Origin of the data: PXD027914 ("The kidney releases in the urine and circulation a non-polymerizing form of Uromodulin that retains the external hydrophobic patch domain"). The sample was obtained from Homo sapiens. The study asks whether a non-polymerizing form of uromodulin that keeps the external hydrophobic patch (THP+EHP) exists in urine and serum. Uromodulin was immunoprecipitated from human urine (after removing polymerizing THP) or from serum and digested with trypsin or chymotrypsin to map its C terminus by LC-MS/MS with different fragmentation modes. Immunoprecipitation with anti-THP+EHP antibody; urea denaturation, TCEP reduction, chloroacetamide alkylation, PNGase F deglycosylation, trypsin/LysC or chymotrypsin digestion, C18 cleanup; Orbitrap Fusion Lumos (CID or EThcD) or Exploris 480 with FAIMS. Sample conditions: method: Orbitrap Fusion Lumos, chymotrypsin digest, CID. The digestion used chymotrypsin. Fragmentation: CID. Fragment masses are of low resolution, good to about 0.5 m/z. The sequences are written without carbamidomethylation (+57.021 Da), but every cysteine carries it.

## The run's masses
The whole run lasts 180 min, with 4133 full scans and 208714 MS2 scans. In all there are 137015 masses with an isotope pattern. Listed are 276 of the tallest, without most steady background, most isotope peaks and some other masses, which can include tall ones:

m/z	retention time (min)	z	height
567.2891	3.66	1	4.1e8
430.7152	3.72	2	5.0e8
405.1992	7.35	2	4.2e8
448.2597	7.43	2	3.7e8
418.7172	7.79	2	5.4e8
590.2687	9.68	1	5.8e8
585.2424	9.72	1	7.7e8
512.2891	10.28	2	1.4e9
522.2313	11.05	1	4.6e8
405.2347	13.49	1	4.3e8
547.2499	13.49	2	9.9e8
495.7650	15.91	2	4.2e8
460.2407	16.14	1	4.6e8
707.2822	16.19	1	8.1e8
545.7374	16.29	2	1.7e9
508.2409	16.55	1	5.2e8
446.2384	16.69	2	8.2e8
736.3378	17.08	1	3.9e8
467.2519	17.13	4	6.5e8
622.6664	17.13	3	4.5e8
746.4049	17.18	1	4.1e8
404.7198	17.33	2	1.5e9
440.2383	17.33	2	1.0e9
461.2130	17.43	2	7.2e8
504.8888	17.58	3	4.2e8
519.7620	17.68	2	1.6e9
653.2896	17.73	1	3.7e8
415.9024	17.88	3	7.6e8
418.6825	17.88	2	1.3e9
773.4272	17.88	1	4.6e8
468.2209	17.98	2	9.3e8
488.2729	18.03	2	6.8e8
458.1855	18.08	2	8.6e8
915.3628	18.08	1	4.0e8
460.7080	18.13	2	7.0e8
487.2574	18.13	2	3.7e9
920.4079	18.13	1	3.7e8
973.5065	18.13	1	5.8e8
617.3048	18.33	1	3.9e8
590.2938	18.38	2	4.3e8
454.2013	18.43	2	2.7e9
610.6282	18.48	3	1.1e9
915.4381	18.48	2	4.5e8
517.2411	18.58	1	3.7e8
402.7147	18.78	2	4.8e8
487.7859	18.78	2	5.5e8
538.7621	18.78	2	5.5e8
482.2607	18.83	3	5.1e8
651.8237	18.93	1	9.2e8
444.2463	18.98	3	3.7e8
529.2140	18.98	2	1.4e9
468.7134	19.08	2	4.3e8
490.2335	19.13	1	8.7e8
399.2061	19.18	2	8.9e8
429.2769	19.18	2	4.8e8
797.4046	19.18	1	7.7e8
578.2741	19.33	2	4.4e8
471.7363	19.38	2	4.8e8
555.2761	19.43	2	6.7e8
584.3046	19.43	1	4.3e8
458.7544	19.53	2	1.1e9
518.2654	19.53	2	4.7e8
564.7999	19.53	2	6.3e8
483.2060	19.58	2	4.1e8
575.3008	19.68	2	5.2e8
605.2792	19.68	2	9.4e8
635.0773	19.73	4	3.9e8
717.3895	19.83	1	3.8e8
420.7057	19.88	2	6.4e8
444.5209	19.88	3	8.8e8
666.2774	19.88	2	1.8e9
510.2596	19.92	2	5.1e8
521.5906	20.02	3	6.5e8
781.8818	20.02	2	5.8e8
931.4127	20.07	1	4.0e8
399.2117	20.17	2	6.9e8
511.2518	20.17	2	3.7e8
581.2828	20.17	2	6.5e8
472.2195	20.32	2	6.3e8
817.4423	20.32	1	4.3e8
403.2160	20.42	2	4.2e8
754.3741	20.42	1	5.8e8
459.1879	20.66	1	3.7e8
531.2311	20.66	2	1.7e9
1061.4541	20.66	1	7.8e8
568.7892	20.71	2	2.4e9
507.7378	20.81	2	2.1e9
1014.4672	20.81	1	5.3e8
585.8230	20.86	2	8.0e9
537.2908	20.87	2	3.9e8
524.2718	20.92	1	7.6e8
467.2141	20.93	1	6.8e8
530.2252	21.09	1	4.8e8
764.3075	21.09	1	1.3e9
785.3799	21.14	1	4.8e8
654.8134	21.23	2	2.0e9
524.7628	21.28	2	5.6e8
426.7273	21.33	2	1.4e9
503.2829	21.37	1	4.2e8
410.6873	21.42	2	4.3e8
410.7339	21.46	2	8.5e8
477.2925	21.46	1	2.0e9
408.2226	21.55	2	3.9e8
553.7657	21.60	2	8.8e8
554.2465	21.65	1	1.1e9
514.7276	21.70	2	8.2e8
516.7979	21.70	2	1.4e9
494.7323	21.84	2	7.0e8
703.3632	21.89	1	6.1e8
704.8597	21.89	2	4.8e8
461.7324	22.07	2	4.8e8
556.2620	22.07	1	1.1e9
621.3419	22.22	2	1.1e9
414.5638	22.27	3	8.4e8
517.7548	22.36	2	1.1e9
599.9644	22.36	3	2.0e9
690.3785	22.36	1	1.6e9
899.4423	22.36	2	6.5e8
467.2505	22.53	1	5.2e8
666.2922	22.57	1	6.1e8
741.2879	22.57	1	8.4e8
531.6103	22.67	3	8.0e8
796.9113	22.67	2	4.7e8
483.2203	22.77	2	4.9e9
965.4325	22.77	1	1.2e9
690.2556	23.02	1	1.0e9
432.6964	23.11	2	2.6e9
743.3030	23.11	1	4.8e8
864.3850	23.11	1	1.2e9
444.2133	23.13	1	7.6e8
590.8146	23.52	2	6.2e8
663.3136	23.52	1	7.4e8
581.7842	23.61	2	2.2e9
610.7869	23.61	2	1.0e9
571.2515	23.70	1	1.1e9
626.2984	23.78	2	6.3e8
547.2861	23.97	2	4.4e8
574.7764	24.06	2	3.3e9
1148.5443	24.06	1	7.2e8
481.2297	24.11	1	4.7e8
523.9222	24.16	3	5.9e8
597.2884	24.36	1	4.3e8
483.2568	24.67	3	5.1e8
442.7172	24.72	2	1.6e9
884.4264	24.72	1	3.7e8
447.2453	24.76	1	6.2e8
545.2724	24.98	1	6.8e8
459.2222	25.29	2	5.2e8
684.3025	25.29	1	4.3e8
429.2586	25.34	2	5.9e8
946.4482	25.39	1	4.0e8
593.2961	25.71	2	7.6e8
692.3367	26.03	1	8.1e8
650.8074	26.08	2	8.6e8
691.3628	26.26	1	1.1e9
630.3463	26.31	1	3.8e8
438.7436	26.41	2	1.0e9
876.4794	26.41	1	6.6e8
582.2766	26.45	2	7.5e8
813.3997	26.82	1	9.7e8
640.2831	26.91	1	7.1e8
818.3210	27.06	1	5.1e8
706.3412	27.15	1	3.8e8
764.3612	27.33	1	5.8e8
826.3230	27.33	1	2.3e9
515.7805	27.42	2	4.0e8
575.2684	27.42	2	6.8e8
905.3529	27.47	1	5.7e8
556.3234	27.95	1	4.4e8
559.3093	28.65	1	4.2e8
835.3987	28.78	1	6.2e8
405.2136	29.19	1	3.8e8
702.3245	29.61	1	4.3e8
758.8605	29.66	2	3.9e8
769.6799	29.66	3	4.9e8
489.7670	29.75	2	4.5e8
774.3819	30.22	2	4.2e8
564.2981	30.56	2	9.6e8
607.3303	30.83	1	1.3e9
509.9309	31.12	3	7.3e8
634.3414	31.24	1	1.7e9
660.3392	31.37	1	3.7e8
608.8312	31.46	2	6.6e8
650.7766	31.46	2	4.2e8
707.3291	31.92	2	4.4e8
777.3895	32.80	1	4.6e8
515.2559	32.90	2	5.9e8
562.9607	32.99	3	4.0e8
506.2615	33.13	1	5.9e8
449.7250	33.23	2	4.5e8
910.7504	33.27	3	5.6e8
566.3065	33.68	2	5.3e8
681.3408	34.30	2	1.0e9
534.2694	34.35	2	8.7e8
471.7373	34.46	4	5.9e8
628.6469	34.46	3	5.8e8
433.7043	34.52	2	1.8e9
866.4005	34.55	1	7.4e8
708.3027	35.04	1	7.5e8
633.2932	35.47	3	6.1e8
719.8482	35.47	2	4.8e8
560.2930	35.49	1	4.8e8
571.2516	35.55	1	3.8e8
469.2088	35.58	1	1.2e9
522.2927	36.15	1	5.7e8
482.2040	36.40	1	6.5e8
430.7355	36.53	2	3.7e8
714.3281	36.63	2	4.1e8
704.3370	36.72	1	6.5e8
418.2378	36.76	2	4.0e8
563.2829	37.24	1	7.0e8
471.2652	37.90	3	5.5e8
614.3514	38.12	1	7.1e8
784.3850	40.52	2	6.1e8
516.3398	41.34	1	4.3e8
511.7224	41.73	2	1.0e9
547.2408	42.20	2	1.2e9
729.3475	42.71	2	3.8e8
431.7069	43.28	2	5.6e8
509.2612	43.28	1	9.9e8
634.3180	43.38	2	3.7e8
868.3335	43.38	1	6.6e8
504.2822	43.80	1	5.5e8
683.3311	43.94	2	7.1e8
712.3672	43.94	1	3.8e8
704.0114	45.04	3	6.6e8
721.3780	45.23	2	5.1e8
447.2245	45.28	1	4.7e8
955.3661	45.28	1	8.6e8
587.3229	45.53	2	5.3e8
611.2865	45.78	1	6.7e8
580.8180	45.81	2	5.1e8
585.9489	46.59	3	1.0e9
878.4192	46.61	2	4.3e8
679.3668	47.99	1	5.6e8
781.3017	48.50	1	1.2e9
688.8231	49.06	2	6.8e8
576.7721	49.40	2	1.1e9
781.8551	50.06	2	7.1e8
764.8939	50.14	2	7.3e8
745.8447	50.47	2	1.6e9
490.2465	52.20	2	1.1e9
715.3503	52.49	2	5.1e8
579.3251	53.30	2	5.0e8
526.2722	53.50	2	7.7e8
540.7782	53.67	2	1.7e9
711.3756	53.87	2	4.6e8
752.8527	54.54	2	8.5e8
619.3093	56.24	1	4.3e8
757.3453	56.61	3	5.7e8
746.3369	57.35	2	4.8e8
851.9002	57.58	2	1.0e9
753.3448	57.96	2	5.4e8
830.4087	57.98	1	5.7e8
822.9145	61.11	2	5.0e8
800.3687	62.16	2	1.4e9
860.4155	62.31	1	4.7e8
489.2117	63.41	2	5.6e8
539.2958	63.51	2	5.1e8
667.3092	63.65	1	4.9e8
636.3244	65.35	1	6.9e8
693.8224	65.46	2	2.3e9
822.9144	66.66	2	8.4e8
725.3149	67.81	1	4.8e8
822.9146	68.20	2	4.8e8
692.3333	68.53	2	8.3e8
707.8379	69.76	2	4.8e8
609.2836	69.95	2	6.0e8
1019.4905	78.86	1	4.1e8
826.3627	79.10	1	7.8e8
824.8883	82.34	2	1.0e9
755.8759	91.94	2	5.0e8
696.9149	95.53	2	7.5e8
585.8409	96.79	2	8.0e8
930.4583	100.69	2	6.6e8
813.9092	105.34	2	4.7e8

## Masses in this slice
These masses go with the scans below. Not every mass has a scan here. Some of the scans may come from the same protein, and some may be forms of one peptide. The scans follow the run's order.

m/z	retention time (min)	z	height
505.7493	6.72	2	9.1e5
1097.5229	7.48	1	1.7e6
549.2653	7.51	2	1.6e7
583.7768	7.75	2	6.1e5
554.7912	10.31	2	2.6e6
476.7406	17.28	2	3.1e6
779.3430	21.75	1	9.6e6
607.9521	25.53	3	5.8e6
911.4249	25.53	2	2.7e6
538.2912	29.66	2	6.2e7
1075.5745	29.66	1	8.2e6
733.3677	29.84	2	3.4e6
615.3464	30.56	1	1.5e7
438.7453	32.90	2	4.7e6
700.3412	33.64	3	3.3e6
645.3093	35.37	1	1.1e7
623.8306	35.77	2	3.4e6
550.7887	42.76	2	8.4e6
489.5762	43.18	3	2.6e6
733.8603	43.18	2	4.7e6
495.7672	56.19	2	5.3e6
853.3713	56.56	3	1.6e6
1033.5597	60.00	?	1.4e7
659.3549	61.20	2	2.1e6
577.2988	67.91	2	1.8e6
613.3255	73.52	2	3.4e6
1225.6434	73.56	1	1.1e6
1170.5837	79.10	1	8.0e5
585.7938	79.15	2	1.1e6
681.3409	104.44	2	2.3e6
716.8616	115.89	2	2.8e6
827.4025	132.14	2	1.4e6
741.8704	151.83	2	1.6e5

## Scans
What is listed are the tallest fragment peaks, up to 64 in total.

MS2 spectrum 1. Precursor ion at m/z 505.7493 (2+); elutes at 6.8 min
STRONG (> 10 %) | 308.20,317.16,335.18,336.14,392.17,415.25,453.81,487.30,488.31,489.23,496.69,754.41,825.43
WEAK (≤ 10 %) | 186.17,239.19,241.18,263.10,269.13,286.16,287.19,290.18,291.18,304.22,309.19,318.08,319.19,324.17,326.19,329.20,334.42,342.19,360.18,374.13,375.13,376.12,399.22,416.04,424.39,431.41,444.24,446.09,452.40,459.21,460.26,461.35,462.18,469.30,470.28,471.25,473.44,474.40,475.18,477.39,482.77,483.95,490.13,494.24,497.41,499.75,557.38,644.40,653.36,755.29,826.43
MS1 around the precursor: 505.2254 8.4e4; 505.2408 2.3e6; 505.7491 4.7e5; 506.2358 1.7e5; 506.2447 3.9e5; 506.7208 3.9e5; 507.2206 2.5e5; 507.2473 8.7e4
Identified fragments:
653.36: y5
754.41: y6 +T
825.43: y7 +A
186.17: b2 +GK
487.30: b5 +ATE
415.25: b8^2 +RAD
239.19: b3-18
469.30: b5-18
470.28: b5-17
496.69: precursor-18^2
755.29: y6+i
826.43: y7+i
Proposed peptides:
* GKATERADY (0.99)
Protein: Agrin (AGRN, O00468)

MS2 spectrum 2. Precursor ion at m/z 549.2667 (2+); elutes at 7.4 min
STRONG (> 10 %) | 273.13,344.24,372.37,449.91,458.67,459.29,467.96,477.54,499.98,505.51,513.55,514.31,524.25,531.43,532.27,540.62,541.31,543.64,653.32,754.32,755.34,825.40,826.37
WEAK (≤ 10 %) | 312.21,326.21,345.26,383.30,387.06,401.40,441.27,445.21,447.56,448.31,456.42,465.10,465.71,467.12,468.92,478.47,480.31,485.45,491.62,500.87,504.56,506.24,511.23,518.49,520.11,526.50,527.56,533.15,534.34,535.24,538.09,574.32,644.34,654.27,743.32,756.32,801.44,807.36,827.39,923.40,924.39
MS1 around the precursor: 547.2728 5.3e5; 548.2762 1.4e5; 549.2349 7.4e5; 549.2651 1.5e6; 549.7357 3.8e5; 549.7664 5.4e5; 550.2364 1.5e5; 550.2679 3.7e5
Against scan 1, the neutral mass is about 87.03 Da heavier. The peaks in common include that scan's y5, y6 and y7. Moved by the same mass, divided by the ion's charge: scan 1's b2 to 273.13 (b3 here), b5 to 574.32 (b6 here), b8^2 to 458.67 (b9^2 here).
Identified fragments:
524.25: y4
653.32: y5 +E
754.32: y6 +T
825.40: y7 +A
477.54: y8^2 +K
273.13: b3 +SGK
344.24: b4 +A
445.21: b5 +T
574.32: b6 +E
801.44: b8 +RA
458.67: b9^2 +D
807.36: y7-18
326.21: b4-18
506.24: y4-18 or y9^2
540.62: precursor-18^2
654.27: y5+i
755.34: y6+i
Proposed peptides:
* SGKATERADY (0.99)
Protein: Agrin (AGRN, O00468)

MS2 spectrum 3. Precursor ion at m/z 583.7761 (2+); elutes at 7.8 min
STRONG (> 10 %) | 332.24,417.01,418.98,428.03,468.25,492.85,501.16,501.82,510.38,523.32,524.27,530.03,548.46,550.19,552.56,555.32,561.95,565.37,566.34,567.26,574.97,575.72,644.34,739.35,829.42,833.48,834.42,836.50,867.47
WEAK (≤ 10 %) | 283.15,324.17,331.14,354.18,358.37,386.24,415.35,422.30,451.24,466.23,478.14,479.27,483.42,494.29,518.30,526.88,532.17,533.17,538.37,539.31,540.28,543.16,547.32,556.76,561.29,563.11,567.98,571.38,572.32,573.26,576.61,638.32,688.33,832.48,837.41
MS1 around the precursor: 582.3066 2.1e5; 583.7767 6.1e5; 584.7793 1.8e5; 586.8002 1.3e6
Identified fragments:
466.23: y4
523.32: y5 +G
638.32: y6 +D
739.35: y7 +T
867.47: y8 +K
526.88: y10^2 +GQ
644.34: b6
829.42: b8 +GK
283.15: b3-17
574.97: precursor-18^2
Proposed peptides:
* NGQKTDGKGDF (0.99)
Protein: Agrin (AGRN, O00468)

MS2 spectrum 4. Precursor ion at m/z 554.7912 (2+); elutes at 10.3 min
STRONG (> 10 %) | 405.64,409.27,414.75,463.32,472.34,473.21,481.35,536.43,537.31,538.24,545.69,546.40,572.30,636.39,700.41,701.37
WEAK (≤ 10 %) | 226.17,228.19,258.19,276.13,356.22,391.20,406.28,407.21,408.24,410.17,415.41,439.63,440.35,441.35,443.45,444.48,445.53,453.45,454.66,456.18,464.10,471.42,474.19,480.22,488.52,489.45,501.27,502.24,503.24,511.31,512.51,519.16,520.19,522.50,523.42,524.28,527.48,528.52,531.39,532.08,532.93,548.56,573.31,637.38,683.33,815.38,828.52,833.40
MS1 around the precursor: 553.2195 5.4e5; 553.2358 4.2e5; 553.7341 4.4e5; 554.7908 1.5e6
Identified fragments:
409.27: y3 +KDF
537.31: y4 +K
636.39: y5 +V
572.30: b5
700.41: b6 +K
828.52: b7 +K
414.75: b7^2
472.34: b8^2 +D
391.20: y3-18
456.18: b4-17
683.33: b6-17
545.69: precursor-18^2
410.17: y3+i
538.24: y4+i
573.31: b5+i
637.38: y5+i
701.37: b6+i
Proposed peptides:
* RNSDVKKDF (0.99)
Protein: Agrin (AGRN, O00468)

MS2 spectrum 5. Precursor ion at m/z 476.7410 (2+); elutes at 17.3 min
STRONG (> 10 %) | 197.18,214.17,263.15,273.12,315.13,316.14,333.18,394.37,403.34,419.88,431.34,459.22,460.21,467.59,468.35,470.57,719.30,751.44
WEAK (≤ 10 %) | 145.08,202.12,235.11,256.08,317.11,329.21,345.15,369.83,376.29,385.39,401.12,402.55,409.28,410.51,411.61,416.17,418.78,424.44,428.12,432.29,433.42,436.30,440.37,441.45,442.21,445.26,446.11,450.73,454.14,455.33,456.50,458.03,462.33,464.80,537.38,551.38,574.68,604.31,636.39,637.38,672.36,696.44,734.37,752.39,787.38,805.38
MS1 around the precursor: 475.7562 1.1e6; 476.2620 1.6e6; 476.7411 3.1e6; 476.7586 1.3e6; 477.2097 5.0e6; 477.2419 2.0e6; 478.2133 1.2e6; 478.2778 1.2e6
Compared with scan 4, this peptide measures about 156.10 Da lighter. The peaks in common include that scan's y3, y4 and y5. Shifted by that mass, divided by the ion's charge: scan 4's b5 to 416.17 (b4 here), b7 to 672.36 (b6 here), b8^2 to 394.37 (b7^2 here).
Identified fragments:
409.28: y3 +KDF
537.38: y4 +K
636.39: y5 +V
751.44: y6 +D
419.88: y7^2 +S
202.12: b2 +NS
416.17: b4 +DV
273.12: b5^2 +K
672.36: b6 +K
787.38: b7 +D
394.37: b7^2
263.15: y2-18
734.37: y6-17
467.59: precursor-18^2
637.38: y5+i
752.39: y6+i
Proposed peptides:
* NSDVKKDF (0.99)
Protein: Agrin (AGRN, O00468)

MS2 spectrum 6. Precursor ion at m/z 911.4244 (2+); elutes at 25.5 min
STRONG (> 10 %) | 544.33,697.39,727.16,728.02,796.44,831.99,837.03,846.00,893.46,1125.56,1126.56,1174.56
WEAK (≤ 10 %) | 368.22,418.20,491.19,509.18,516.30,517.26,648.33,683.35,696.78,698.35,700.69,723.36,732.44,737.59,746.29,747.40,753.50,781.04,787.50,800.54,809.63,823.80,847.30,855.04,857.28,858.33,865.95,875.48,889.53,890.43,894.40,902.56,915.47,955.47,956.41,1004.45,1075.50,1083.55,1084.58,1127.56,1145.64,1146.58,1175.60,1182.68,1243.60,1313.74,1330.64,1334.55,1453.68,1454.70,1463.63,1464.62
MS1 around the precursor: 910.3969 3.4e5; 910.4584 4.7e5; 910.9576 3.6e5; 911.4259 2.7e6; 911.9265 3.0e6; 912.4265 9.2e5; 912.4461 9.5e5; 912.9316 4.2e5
Identified fragments:
648.33: y5
747.40: y6 +V
875.48: y8 +GA
1145.64: y11 +GRG
1313.74: y13 +PA
737.59: y14^2 +C
781.04: y15^2 +S
509.18: b4
890.43: b8
1004.45: b10 +GG
1075.50: b11 +A
1174.56: b12 +V
1334.55: b13 +C
1463.63: b14 +E
796.44: b15^2 +K
846.00: b16^2 +V
800.54: y7-18
915.47: y9-17
491.19: b4-18
837.03: b16-18^2
902.56: precursor-18^2
1175.60: b12+i
1464.62: b14+i
Proposed peptides:
* TCSCPAGRGGAVCEKVL (0.99)
Protein: Agrin (AGRN, O00468)

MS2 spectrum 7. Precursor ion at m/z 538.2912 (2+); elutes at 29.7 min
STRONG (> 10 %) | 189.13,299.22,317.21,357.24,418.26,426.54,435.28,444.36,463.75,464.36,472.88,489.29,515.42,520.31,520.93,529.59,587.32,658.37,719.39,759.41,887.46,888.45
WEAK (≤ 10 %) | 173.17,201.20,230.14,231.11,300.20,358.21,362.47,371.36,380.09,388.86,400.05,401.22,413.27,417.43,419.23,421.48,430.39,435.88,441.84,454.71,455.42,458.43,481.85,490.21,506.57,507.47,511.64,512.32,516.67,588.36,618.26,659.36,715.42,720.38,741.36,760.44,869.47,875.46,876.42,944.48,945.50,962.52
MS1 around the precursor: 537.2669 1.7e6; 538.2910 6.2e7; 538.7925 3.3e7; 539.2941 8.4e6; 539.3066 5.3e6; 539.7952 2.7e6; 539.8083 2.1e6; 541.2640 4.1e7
Identified fragments:
189.13: y2 +GL
317.21: y3 +Q
418.26: y4 +T
489.29: y5 +A
719.39: y7 +TE
875.46: y8 +R
357.24: b3 +SLR
458.43: b4 +T
587.32: b5 +E
658.37: b6 +A
759.41: b7 +T
887.46: b8 +Q
444.36: b8^2
944.48: b9 +G
472.88: b9^2
299.22: y3-18
401.22: y4-17
741.36: b7-18
869.47: b8-18
430.39: a4
529.59: precursor-18^2
358.21: b3+i
419.23: y4+i
490.21: y5+i
588.36: b5+i
659.36: b6+i
720.38: y7+i
760.44: b7+i
876.42: y8+i
888.45: b8+i
945.50: b9+i
Proposed peptides:
* SLRTEATQGL (0.99)
Protein: Agrin (AGRN, O00468)

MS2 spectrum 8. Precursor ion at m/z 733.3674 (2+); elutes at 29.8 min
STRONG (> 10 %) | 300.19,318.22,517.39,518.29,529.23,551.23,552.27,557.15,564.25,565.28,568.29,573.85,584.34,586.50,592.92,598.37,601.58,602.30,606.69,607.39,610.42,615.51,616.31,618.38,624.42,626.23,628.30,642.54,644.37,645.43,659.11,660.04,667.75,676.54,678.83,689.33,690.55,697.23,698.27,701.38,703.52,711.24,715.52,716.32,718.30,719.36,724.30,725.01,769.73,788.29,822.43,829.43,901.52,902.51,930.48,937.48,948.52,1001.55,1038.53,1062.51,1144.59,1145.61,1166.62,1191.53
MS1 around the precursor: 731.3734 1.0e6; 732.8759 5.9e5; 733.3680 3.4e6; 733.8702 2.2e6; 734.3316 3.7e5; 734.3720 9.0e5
Relative to scan 3, the neutral mass is about 299.18 Da heavier. Recurring here: that scan's b6 and b8. Moved by the same mass, divided by the ion's charge: that scan's y5 to 822.43 (y8 here), y6 to 937.48 (y9 here), y7 to 1038.53 (y10 here), y8 to 1166.62 (y11 here), y10^2 to 676.54 (y13^2 here).
Identified fragments:
318.22: y3 +VSL
822.43: y8
937.48: y9 +D
1038.53: y10 +T
1166.62: y11 +K
676.54: y13^2 +GQ
300.19: b3 +NGQ
529.23: b5 +KT
644.37: b6 +D
701.38: b7 +G
829.43: b8 +K
1001.55: b10 +GD
624.42: b12^2 +FV
626.23: b6-18
724.30: precursor-18^2
645.43: b6+i
Proposed peptides:
* NGQKTDGKGDFVSL (0.99)
Protein: Agrin (AGRN, O00468)

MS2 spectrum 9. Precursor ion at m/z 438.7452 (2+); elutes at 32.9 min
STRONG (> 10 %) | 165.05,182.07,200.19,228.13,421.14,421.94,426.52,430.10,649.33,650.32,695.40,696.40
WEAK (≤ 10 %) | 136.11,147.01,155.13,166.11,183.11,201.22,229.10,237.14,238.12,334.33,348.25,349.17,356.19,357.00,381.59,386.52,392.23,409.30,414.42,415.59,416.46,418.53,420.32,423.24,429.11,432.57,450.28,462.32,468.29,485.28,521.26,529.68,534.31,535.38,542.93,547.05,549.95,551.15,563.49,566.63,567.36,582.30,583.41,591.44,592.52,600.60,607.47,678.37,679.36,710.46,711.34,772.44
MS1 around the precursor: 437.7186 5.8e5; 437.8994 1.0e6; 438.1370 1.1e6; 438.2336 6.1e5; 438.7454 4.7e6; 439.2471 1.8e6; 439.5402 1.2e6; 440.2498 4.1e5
Identified fragments:
182.07: y1 +Y
392.23: y3 +PL
521.26: y4 +E
649.33: y5 +K
228.13: b2 +NL
356.19: b3 +K
485.28: b4 +E
582.30: b5 +P
695.40: b6 +L
165.05: y1-17
468.29: b4-17
678.37: b6-17
200.19: a2
430.10: precursor-18^2
136.11: imm Y
583.41: b5+i
650.32: y5+i
679.36: b6-17+i
696.40: b6+i
Proposed peptides:
* NLKEPLY (0.99)
Protein: Agrin (AGRN, O00468)

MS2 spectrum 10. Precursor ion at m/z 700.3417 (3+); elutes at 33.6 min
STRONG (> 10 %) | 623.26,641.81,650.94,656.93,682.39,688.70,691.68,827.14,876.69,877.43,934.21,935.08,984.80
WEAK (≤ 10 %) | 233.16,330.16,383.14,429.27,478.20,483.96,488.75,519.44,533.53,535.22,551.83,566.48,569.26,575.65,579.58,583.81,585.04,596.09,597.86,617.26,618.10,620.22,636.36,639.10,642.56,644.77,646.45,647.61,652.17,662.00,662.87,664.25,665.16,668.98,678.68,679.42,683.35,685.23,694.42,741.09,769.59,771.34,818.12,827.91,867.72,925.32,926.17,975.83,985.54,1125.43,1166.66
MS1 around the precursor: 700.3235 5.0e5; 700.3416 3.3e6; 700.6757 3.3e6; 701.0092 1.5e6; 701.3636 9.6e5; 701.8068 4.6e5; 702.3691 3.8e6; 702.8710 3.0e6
Identified fragments:
233.16: y2 +TL
533.53: b10^2
597.86: b11^2 +E
662.00: b12^2 +K
741.09: b14^2 +SA
769.59: b15^2 +G
827.14: b16^2 +D
876.69: b17^2 +V
585.04: b17^3
934.21: b18^2 +D
623.26: b18^3
984.80: b19^2 +T
656.93: b19^3
330.16: y3-18
429.27: y4-18
Proposed peptides:
* SGPHCEKGLVEKSAGDVDTL (0.99)
Protein: Agrin (AGRN, O00468)

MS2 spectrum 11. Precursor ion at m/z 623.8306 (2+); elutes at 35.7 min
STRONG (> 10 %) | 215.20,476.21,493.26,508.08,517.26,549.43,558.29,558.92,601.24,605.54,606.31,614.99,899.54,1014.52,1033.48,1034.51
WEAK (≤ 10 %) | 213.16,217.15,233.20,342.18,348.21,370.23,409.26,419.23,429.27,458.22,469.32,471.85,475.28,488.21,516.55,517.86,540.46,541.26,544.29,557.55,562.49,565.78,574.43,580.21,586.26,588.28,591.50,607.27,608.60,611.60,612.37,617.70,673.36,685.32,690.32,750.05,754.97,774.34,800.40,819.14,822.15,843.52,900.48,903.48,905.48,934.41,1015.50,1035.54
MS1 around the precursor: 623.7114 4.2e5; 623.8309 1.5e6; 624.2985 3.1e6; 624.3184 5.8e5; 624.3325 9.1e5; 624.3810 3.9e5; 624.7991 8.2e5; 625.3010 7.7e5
Identified fragments:
233.20: y2 +TL
348.21: y3 +D
690.32: y7
905.48: y9 +KS
213.16: b2 +LV
342.18: b3 +E
685.32: b7
800.40: b8 +D
899.54: b9 +V
1014.52: b10 +D
508.08: b10^2
215.20: y2-18
429.27: y4-18
544.29: y5-18
601.24: y6-18
558.29: b11^2 or y11-18^2
614.99: precursor-18^2
900.48: b9+i
1015.50: b10+i
Proposed peptides:
* LVEKSAGDVDTL (0.99)
Protein: Agrin (AGRN, O00468)

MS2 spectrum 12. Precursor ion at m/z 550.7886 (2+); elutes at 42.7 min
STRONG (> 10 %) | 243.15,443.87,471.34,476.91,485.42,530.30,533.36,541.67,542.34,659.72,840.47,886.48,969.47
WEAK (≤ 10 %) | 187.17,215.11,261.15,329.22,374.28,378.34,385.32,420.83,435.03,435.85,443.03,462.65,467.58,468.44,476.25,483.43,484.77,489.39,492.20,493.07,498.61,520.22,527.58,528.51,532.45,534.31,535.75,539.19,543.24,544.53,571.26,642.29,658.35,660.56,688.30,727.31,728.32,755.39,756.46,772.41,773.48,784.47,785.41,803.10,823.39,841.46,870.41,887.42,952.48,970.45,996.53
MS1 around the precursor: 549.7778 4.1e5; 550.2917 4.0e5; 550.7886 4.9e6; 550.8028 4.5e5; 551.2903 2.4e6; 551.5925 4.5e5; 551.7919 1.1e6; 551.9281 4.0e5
Identified fragments:
261.15: y2 +EL
374.28: y3 +L
530.30: y4 +R
658.35: y5 +Q
772.41: y6 +N
886.48: y7 +N
443.87: y7^2
215.11: b2 +DV
329.22: b3 +N
571.26: b5 +NQ
727.31: b6 +R
840.47: b7 +L
969.47: b8 +E
485.42: b8^2
243.15: y2-18
755.39: y6-17
823.39: b7-17
952.48: b8-17
187.17: a2
541.67: precursor-18^2
728.32: b6+i
756.46: y6-17+i
773.48: y6+i
841.46: b7+i
887.42: y7+i
970.45: b8+i
Proposed peptides:
* DVNNQRLEL (0.99)
Protein: Agrin (AGRN, O00468)

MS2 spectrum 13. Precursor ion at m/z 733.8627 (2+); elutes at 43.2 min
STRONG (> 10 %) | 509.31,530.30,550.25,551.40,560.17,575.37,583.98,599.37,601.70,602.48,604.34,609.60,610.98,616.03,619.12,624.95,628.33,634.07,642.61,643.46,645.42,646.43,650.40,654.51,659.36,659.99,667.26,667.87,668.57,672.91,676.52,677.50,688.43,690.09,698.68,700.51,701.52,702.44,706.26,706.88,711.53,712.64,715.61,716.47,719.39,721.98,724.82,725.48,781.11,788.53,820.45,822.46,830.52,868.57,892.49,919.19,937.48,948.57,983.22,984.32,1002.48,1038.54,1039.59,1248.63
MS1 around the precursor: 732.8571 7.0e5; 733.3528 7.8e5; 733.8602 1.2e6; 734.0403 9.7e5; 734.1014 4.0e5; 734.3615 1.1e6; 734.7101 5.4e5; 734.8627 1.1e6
Compared with scan 8, the neutral mass is about 0.99 Da heavier. Recurring here: that scan's y8, y9, y10 and y13^2.
Identified fragments:
822.46: y8
937.48: y9 +D
1038.54: y10 +T
583.98: y11^2 +K
676.52: y13^2 +GQ
530.30: b5
645.42: b6 +D
702.44: b7 +G
830.52: b8 +K
1002.48: b10 +GD
1248.63: b12 +FV
624.95: b12^2
668.57: b13^2 +S
628.33: b6-17
724.82: precursor-18^2
646.43: b6+i
1039.59: y10+i
Proposed peptides:
* N(+0.98)GQKTDGKGDFVSL (0.95)
Protein: Agrin (AGRN, O00468)

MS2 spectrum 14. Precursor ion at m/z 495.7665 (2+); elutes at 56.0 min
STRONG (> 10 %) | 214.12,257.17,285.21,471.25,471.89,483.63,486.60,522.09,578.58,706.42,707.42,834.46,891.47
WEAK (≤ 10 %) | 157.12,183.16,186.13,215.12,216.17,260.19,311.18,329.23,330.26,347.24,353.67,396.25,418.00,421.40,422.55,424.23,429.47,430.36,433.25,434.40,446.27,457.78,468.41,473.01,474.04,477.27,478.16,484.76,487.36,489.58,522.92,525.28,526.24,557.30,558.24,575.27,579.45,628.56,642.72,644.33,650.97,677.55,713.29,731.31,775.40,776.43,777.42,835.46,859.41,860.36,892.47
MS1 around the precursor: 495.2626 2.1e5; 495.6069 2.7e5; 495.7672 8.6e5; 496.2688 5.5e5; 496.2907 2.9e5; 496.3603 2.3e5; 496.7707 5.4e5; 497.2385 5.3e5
Identified fragments:
260.19: y2 +KL
347.24: y3 +S
706.42: y6 +PDF
777.42: y7 +A
834.46: y8 +G
891.47: y9 +G
157.12: b2 +VG
214.12: b3 +G
285.21: b4 +A
644.33: b7 +PDF
731.31: b8 +S
859.41: b9 +K
329.23: y3-18
330.26: y3-17
477.27: y4-17
713.29: b8-18
186.13: a3
257.17: a4
486.60: precursor-18^2
707.42: y6+i
835.46: y8+i
860.36: b9+i
892.47: y9+i
Proposed peptides:
* VGGAPDFSKL (0.99)
Protein: Agrin (AGRN, O00468)

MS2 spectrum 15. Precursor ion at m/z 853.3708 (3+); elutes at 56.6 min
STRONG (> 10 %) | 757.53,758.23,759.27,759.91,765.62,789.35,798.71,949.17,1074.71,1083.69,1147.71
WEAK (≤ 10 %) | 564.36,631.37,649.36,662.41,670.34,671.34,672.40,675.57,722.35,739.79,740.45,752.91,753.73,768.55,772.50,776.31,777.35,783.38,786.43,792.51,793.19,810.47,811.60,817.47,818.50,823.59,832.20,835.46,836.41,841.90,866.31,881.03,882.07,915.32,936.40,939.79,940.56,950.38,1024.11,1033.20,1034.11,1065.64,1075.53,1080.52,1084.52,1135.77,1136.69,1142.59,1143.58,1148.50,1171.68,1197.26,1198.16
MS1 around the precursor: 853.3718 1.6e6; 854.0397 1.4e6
Identified fragments:
662.41: y6
936.40: y8 +NC
1080.52: y10 +GS
866.31: b8
949.17: b18^2
1083.69: b21^2 +PAT
1147.71: b22^2 +K
765.62: b22^3
789.35: y15-18^2
1074.71: b21-18^2
798.71: y15^2 or b23^3
Proposed peptides:
* GCCSDGKTPSLDAEGSNCPATKVF (0.99)
Protein: Agrin (AGRN, O00468)

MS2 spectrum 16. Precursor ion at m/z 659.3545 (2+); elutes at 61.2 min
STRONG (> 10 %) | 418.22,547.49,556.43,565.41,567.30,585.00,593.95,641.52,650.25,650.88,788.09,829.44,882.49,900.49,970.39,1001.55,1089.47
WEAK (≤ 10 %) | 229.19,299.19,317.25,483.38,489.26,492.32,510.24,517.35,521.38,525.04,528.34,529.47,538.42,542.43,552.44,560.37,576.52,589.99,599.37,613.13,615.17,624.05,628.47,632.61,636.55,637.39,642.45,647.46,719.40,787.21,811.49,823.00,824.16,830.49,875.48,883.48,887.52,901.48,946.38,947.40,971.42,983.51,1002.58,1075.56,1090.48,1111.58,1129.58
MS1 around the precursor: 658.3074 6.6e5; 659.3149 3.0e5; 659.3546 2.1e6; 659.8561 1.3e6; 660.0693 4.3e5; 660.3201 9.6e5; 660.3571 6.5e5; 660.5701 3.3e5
Relative to scan 7, the neutral mass is about 242.13 Da heavier. Recurring here: that scan's y3, y4, y5, y7 and y8. Moved by the same mass: scan 7's b3 to 599.37 (b5 here), b5 to 829.44 (b7 here), b6 to 900.49 (b8 here), b7 to 1001.55 (b9 here), b8 to 1129.58 (b10 here).
Identified fragments:
317.25: y3 +QGL
418.22: y4 +T
489.26: y5 +A
719.40: y7 +TE
875.48: y8 +R
1075.56: y10 +SL
538.42: y10^2
599.37: b5
829.44: b7 +TE
900.49: b8 +A
1001.55: b9 +T
1129.58: b10 +Q
565.41: b10^2
593.95: b11^2 +G
299.19: y3-18
811.49: b7-18
882.49: b8-18
983.51: b9-18
1111.58: b10-18
556.43: b10-18^2
650.25: precursor-18^2
830.49: b7+i
901.48: b8+i
1002.58: b9+i
Proposed peptides:
* ELSLRTEATQGL (0.99)
Protein: Agrin (AGRN, O00468)

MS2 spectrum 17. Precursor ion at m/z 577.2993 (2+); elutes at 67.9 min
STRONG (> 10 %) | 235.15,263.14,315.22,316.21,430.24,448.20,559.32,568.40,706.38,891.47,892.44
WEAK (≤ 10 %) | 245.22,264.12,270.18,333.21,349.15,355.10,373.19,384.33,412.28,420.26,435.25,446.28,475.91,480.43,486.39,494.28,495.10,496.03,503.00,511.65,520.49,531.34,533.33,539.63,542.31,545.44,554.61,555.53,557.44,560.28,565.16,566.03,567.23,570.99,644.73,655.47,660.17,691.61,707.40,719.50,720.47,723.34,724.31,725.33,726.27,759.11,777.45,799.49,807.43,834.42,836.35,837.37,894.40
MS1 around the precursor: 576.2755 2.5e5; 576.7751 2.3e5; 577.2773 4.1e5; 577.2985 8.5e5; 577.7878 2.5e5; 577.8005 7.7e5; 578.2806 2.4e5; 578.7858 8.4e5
Compared with scan 14, the neutral mass is about 163.07 Da heavier. Recurring here: that scan's y6, y7, y8 and y9. Shifted by that mass: scan 14's b4 to 448.20 (b5 here), b7 to 807.43 (b8 here), b8 to 894.40 (b9 here).
Identified fragments:
494.28: y4
706.38: y6 +PD
777.45: y7 +A
834.42: y8 +G
891.47: y9 +G
263.14: b2 +YV
448.20: b5 +GGA
807.43: b8 +PDF
894.40: b9 +S
245.22: b2-18
430.24: b5-18
235.15: a2
349.15: a4
420.26: a5
568.40: precursor-18^2
707.40: y6+i
892.44: y9+i
Proposed peptides:
* YVGGAPDFSKL (0.99)
Protein: Agrin (AGRN, O00468)

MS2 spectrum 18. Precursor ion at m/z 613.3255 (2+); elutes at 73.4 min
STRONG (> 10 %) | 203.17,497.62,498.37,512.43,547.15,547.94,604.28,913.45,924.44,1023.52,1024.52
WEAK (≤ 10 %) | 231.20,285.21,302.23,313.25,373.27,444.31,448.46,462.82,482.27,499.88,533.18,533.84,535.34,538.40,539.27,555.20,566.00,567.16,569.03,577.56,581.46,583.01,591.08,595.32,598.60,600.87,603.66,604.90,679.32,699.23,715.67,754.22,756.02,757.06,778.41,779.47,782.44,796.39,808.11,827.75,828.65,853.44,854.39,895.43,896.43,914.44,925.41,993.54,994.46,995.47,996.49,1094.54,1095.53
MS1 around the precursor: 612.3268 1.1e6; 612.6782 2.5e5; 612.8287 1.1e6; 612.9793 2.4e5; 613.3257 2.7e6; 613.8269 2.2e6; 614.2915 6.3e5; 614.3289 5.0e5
Identified fragments:
203.17: y2 +AL
302.23: y3 +V
373.27: y4 +A
444.31: y5 +A
913.45: y9
313.25: b4
782.44: b8
853.44: b9 +A
924.44: b10 +A
1023.52: b11 +V
1094.54: b12 +A
895.43: y9-18
994.46: y10-18
604.28: precursor-18^2
854.39: b9+i
914.44: y9+i
925.41: b10+i
1024.52: b11+i
1095.53: b12+i
Proposed peptides:
* VGGVPEDQAAVAL (0.99)
Protein: Agrin (AGRN, O00468)

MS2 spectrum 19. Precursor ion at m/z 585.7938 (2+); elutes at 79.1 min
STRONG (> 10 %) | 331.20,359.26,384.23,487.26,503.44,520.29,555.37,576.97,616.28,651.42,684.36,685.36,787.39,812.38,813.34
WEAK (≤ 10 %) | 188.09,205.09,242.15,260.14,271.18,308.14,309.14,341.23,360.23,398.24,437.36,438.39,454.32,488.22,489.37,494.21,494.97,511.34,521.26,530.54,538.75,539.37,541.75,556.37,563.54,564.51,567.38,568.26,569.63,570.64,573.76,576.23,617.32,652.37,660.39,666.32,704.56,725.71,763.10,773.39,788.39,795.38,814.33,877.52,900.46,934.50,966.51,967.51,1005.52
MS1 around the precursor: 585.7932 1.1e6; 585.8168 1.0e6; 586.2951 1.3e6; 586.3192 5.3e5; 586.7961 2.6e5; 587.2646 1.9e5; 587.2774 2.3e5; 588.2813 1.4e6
Identified fragments:
205.09: y1 +W
487.26: y4 +PGQ
616.28: y5 +E
812.38: y7 +PV
260.14: b3 +TSA
359.26: b4 +V
555.37: b6 +PV
684.36: b7 +E
966.51: b10 +PGQ
795.38: y7-17
242.15: b3-18
341.23: b4-18
666.32: b7-18
331.20: a4
576.97: precursor-18^2
360.23: b4+i
488.22: y4+i
556.37: b6+i
617.32: y5+i
685.36: b7+i
813.34: y7+i
967.51: b10+i
Proposed peptides:
* TSAVPVEPGQW (0.99)
Protein: Agrin (AGRN, O00468)

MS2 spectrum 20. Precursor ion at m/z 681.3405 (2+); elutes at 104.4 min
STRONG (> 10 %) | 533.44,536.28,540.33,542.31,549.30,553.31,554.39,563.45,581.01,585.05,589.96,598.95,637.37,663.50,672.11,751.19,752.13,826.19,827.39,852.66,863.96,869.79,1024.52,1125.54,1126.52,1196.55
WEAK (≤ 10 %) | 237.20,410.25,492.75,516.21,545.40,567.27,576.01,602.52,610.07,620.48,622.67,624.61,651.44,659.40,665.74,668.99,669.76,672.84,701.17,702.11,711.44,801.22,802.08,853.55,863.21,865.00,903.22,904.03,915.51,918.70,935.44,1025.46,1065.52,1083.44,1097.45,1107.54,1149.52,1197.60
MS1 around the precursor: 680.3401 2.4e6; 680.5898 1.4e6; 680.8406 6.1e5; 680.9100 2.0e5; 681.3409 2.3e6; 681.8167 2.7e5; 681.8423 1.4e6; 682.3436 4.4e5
Identified fragments:
237.20: y2 +AF
536.28: y5 +PTT
935.44: y8 +HFD
1149.52: y10 +DV
711.44: b6
1024.52: b9 +DPT
1125.54: b10 +T
563.45: b10^2
1196.55: b11 +A
598.95: b11^2
410.25: b4-17
1107.54: b10-18
589.96: b11-18^2
1025.46: b9+i
1126.52: b10+i
1197.60: b11+i
Proposed peptides:
* IVDVHFDPTTAF (0.99)
Protein: Agrin (AGRN, O00468)

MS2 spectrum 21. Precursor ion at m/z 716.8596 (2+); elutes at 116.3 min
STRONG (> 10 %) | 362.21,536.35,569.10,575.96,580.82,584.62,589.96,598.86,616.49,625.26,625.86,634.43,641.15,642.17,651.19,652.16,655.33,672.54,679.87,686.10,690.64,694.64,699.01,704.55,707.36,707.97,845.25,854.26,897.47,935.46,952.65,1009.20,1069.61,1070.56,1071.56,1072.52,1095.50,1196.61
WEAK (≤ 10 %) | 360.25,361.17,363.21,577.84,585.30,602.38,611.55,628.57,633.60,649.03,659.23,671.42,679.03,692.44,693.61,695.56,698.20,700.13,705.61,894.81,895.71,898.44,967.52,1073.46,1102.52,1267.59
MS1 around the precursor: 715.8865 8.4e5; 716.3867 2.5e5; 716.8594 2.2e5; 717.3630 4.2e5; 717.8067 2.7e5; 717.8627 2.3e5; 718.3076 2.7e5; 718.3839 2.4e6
Against scan 20, this peptide measures about 71.04 Da heavier. Recurring here: that scan's y5 and y8. Moved by the same mass, divided by the ion's charge: scan 20's b9 to 1095.50 (b10 here), b10 to 1196.61 (b11 here), b11 to 1267.59 (b12 here), b11^2 to 634.43 (b12^2 here).
Identified fragments:
536.35: y5
651.19: y6 +D
935.46: y8 +HF
625.26: y11^2 +VDV
897.47: b8
1095.50: b10 +PT
1196.61: b11 +T
1267.59: b12 +A
634.43: b12^2
707.97: precursor-18^2
898.44: b8+i
Proposed peptides:
* AIVDVHFDPTTAF (0.99)
Protein: Agrin (AGRN, O00468)

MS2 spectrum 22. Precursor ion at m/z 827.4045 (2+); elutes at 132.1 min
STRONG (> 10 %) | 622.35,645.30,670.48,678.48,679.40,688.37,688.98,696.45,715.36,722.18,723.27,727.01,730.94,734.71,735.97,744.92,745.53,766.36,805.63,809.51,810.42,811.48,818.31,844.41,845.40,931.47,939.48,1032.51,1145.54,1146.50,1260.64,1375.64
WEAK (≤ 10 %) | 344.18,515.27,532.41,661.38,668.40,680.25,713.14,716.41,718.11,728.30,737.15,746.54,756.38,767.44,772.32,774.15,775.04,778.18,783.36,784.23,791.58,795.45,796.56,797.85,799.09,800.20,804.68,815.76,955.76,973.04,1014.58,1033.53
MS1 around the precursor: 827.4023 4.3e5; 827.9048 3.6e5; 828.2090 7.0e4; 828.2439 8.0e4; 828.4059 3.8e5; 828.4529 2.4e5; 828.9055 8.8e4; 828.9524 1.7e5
Identified fragments:
622.35: y5
810.42: y7 +ST
939.48: y8 +E
515.27: b5
715.36: b7 +SI
844.41: b8 +E
931.47: b9 +S
1032.51: b10 +T
1145.54: b11 +L
1260.64: b12 +D
1375.64: b13 +D
688.37: b13^2
744.92: b14^2 +L
1014.58: b10-18
818.31: precursor-18^2
716.41: b7+i
811.48: y7+i
845.40: b8+i
1033.53: b10+i
1146.50: b11+i
Proposed peptides:
* GETARSIESTLDDLF (0.99)
Protein: Agrin (AGRN, O00468)

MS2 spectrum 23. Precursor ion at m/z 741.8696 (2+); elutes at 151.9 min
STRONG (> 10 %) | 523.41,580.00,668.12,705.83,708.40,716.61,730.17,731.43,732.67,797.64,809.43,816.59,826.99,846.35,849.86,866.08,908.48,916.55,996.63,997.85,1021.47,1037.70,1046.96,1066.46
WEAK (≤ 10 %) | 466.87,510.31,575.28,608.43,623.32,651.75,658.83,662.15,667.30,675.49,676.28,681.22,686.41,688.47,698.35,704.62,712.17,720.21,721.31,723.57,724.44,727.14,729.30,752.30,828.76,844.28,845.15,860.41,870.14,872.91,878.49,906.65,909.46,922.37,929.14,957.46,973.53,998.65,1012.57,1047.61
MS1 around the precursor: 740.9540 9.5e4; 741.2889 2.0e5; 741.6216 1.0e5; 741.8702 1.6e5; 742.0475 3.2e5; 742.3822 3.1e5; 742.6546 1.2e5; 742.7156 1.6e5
Identified fragments:
575.28: y5
731.43: y7 +GV
860.41: y8 +E
973.53: y9 +L
510.31: b5
623.32: b6 +L
752.30: b7 +E
809.43: b8 +G
908.48: b9 +V
1037.70: b10 +E
909.46: b9+i
Proposed peptides:
* (-17.03)-QGVLELEGVEGQEL (0.90)
Protein: Agrin (AGRN, O00468)

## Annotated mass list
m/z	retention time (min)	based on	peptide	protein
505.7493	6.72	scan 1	GKATERADY	AGRN
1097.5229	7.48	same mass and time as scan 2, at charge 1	SGKATERADY	AGRN
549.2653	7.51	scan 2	SGKATERADY	AGRN
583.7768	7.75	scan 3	NGQKTDGKGDF	AGRN
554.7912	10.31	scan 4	RNSDVKKDF	AGRN
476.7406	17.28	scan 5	NSDVKKDF	AGRN
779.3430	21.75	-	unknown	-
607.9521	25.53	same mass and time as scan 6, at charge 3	TCSCPAGRGGAVCEKVL	AGRN
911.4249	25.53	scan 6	TCSCPAGRGGAVCEKVL	AGRN
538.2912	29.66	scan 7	SLRTEATQGL	AGRN
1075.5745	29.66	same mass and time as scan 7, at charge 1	SLRTEATQGL	AGRN
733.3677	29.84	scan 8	NGQKTDGKGDFVSL	AGRN
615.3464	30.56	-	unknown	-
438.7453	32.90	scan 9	NLKEPLY	AGRN
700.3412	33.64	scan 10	SGPHCEKGLVEKSAGDVDTL	AGRN
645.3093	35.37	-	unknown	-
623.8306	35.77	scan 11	LVEKSAGDVDTL	AGRN
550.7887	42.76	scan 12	DVNNQRLEL	AGRN
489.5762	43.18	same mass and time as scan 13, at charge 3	N(+0.98)GQKTDGKGDFVSL	AGRN
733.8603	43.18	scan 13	N(+0.98)GQKTDGKGDFVSL	AGRN
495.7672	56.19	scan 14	VGGAPDFSKL	AGRN
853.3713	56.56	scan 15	GCCSDGKTPSLDAEGSNCPATKVF	AGRN
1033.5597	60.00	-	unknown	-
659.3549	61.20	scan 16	ELSLRTEATQGL	AGRN
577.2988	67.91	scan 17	YVGGAPDFSKL	AGRN
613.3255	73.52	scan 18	VGGVPEDQAAVAL	AGRN
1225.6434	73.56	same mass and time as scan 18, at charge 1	VGGVPEDQAAVAL	AGRN
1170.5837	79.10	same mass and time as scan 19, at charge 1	TSAVPVEPGQW	AGRN
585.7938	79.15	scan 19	TSAVPVEPGQW	AGRN
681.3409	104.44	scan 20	IVDVHFDPTTAF	AGRN
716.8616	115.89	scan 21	AIVDVHFDPTTAF	AGRN
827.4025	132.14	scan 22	GETARSIESTLDDLF	AGRN
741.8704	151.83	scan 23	(-17.03)-QGVLELEGVEGQEL	AGRN

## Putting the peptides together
- Scans 1, 2, 3, 4, 5, 6, 7, 8, 9, 10, 11, 12, 13, 14, 15, 16, 17, 18, 19, 20, 21, 22 and 23: 22 peptides of Agrin (AGRN, O00468). These scans cover residues 1111-1148, 1163-1186, 1202-1214, 1354-1370, 1444-1454, 1495-1507, 1524-1532, 1680-1693, 1762-1778, 1852-1871, 1917-1928 and 1932-1941 of its 2068 residues.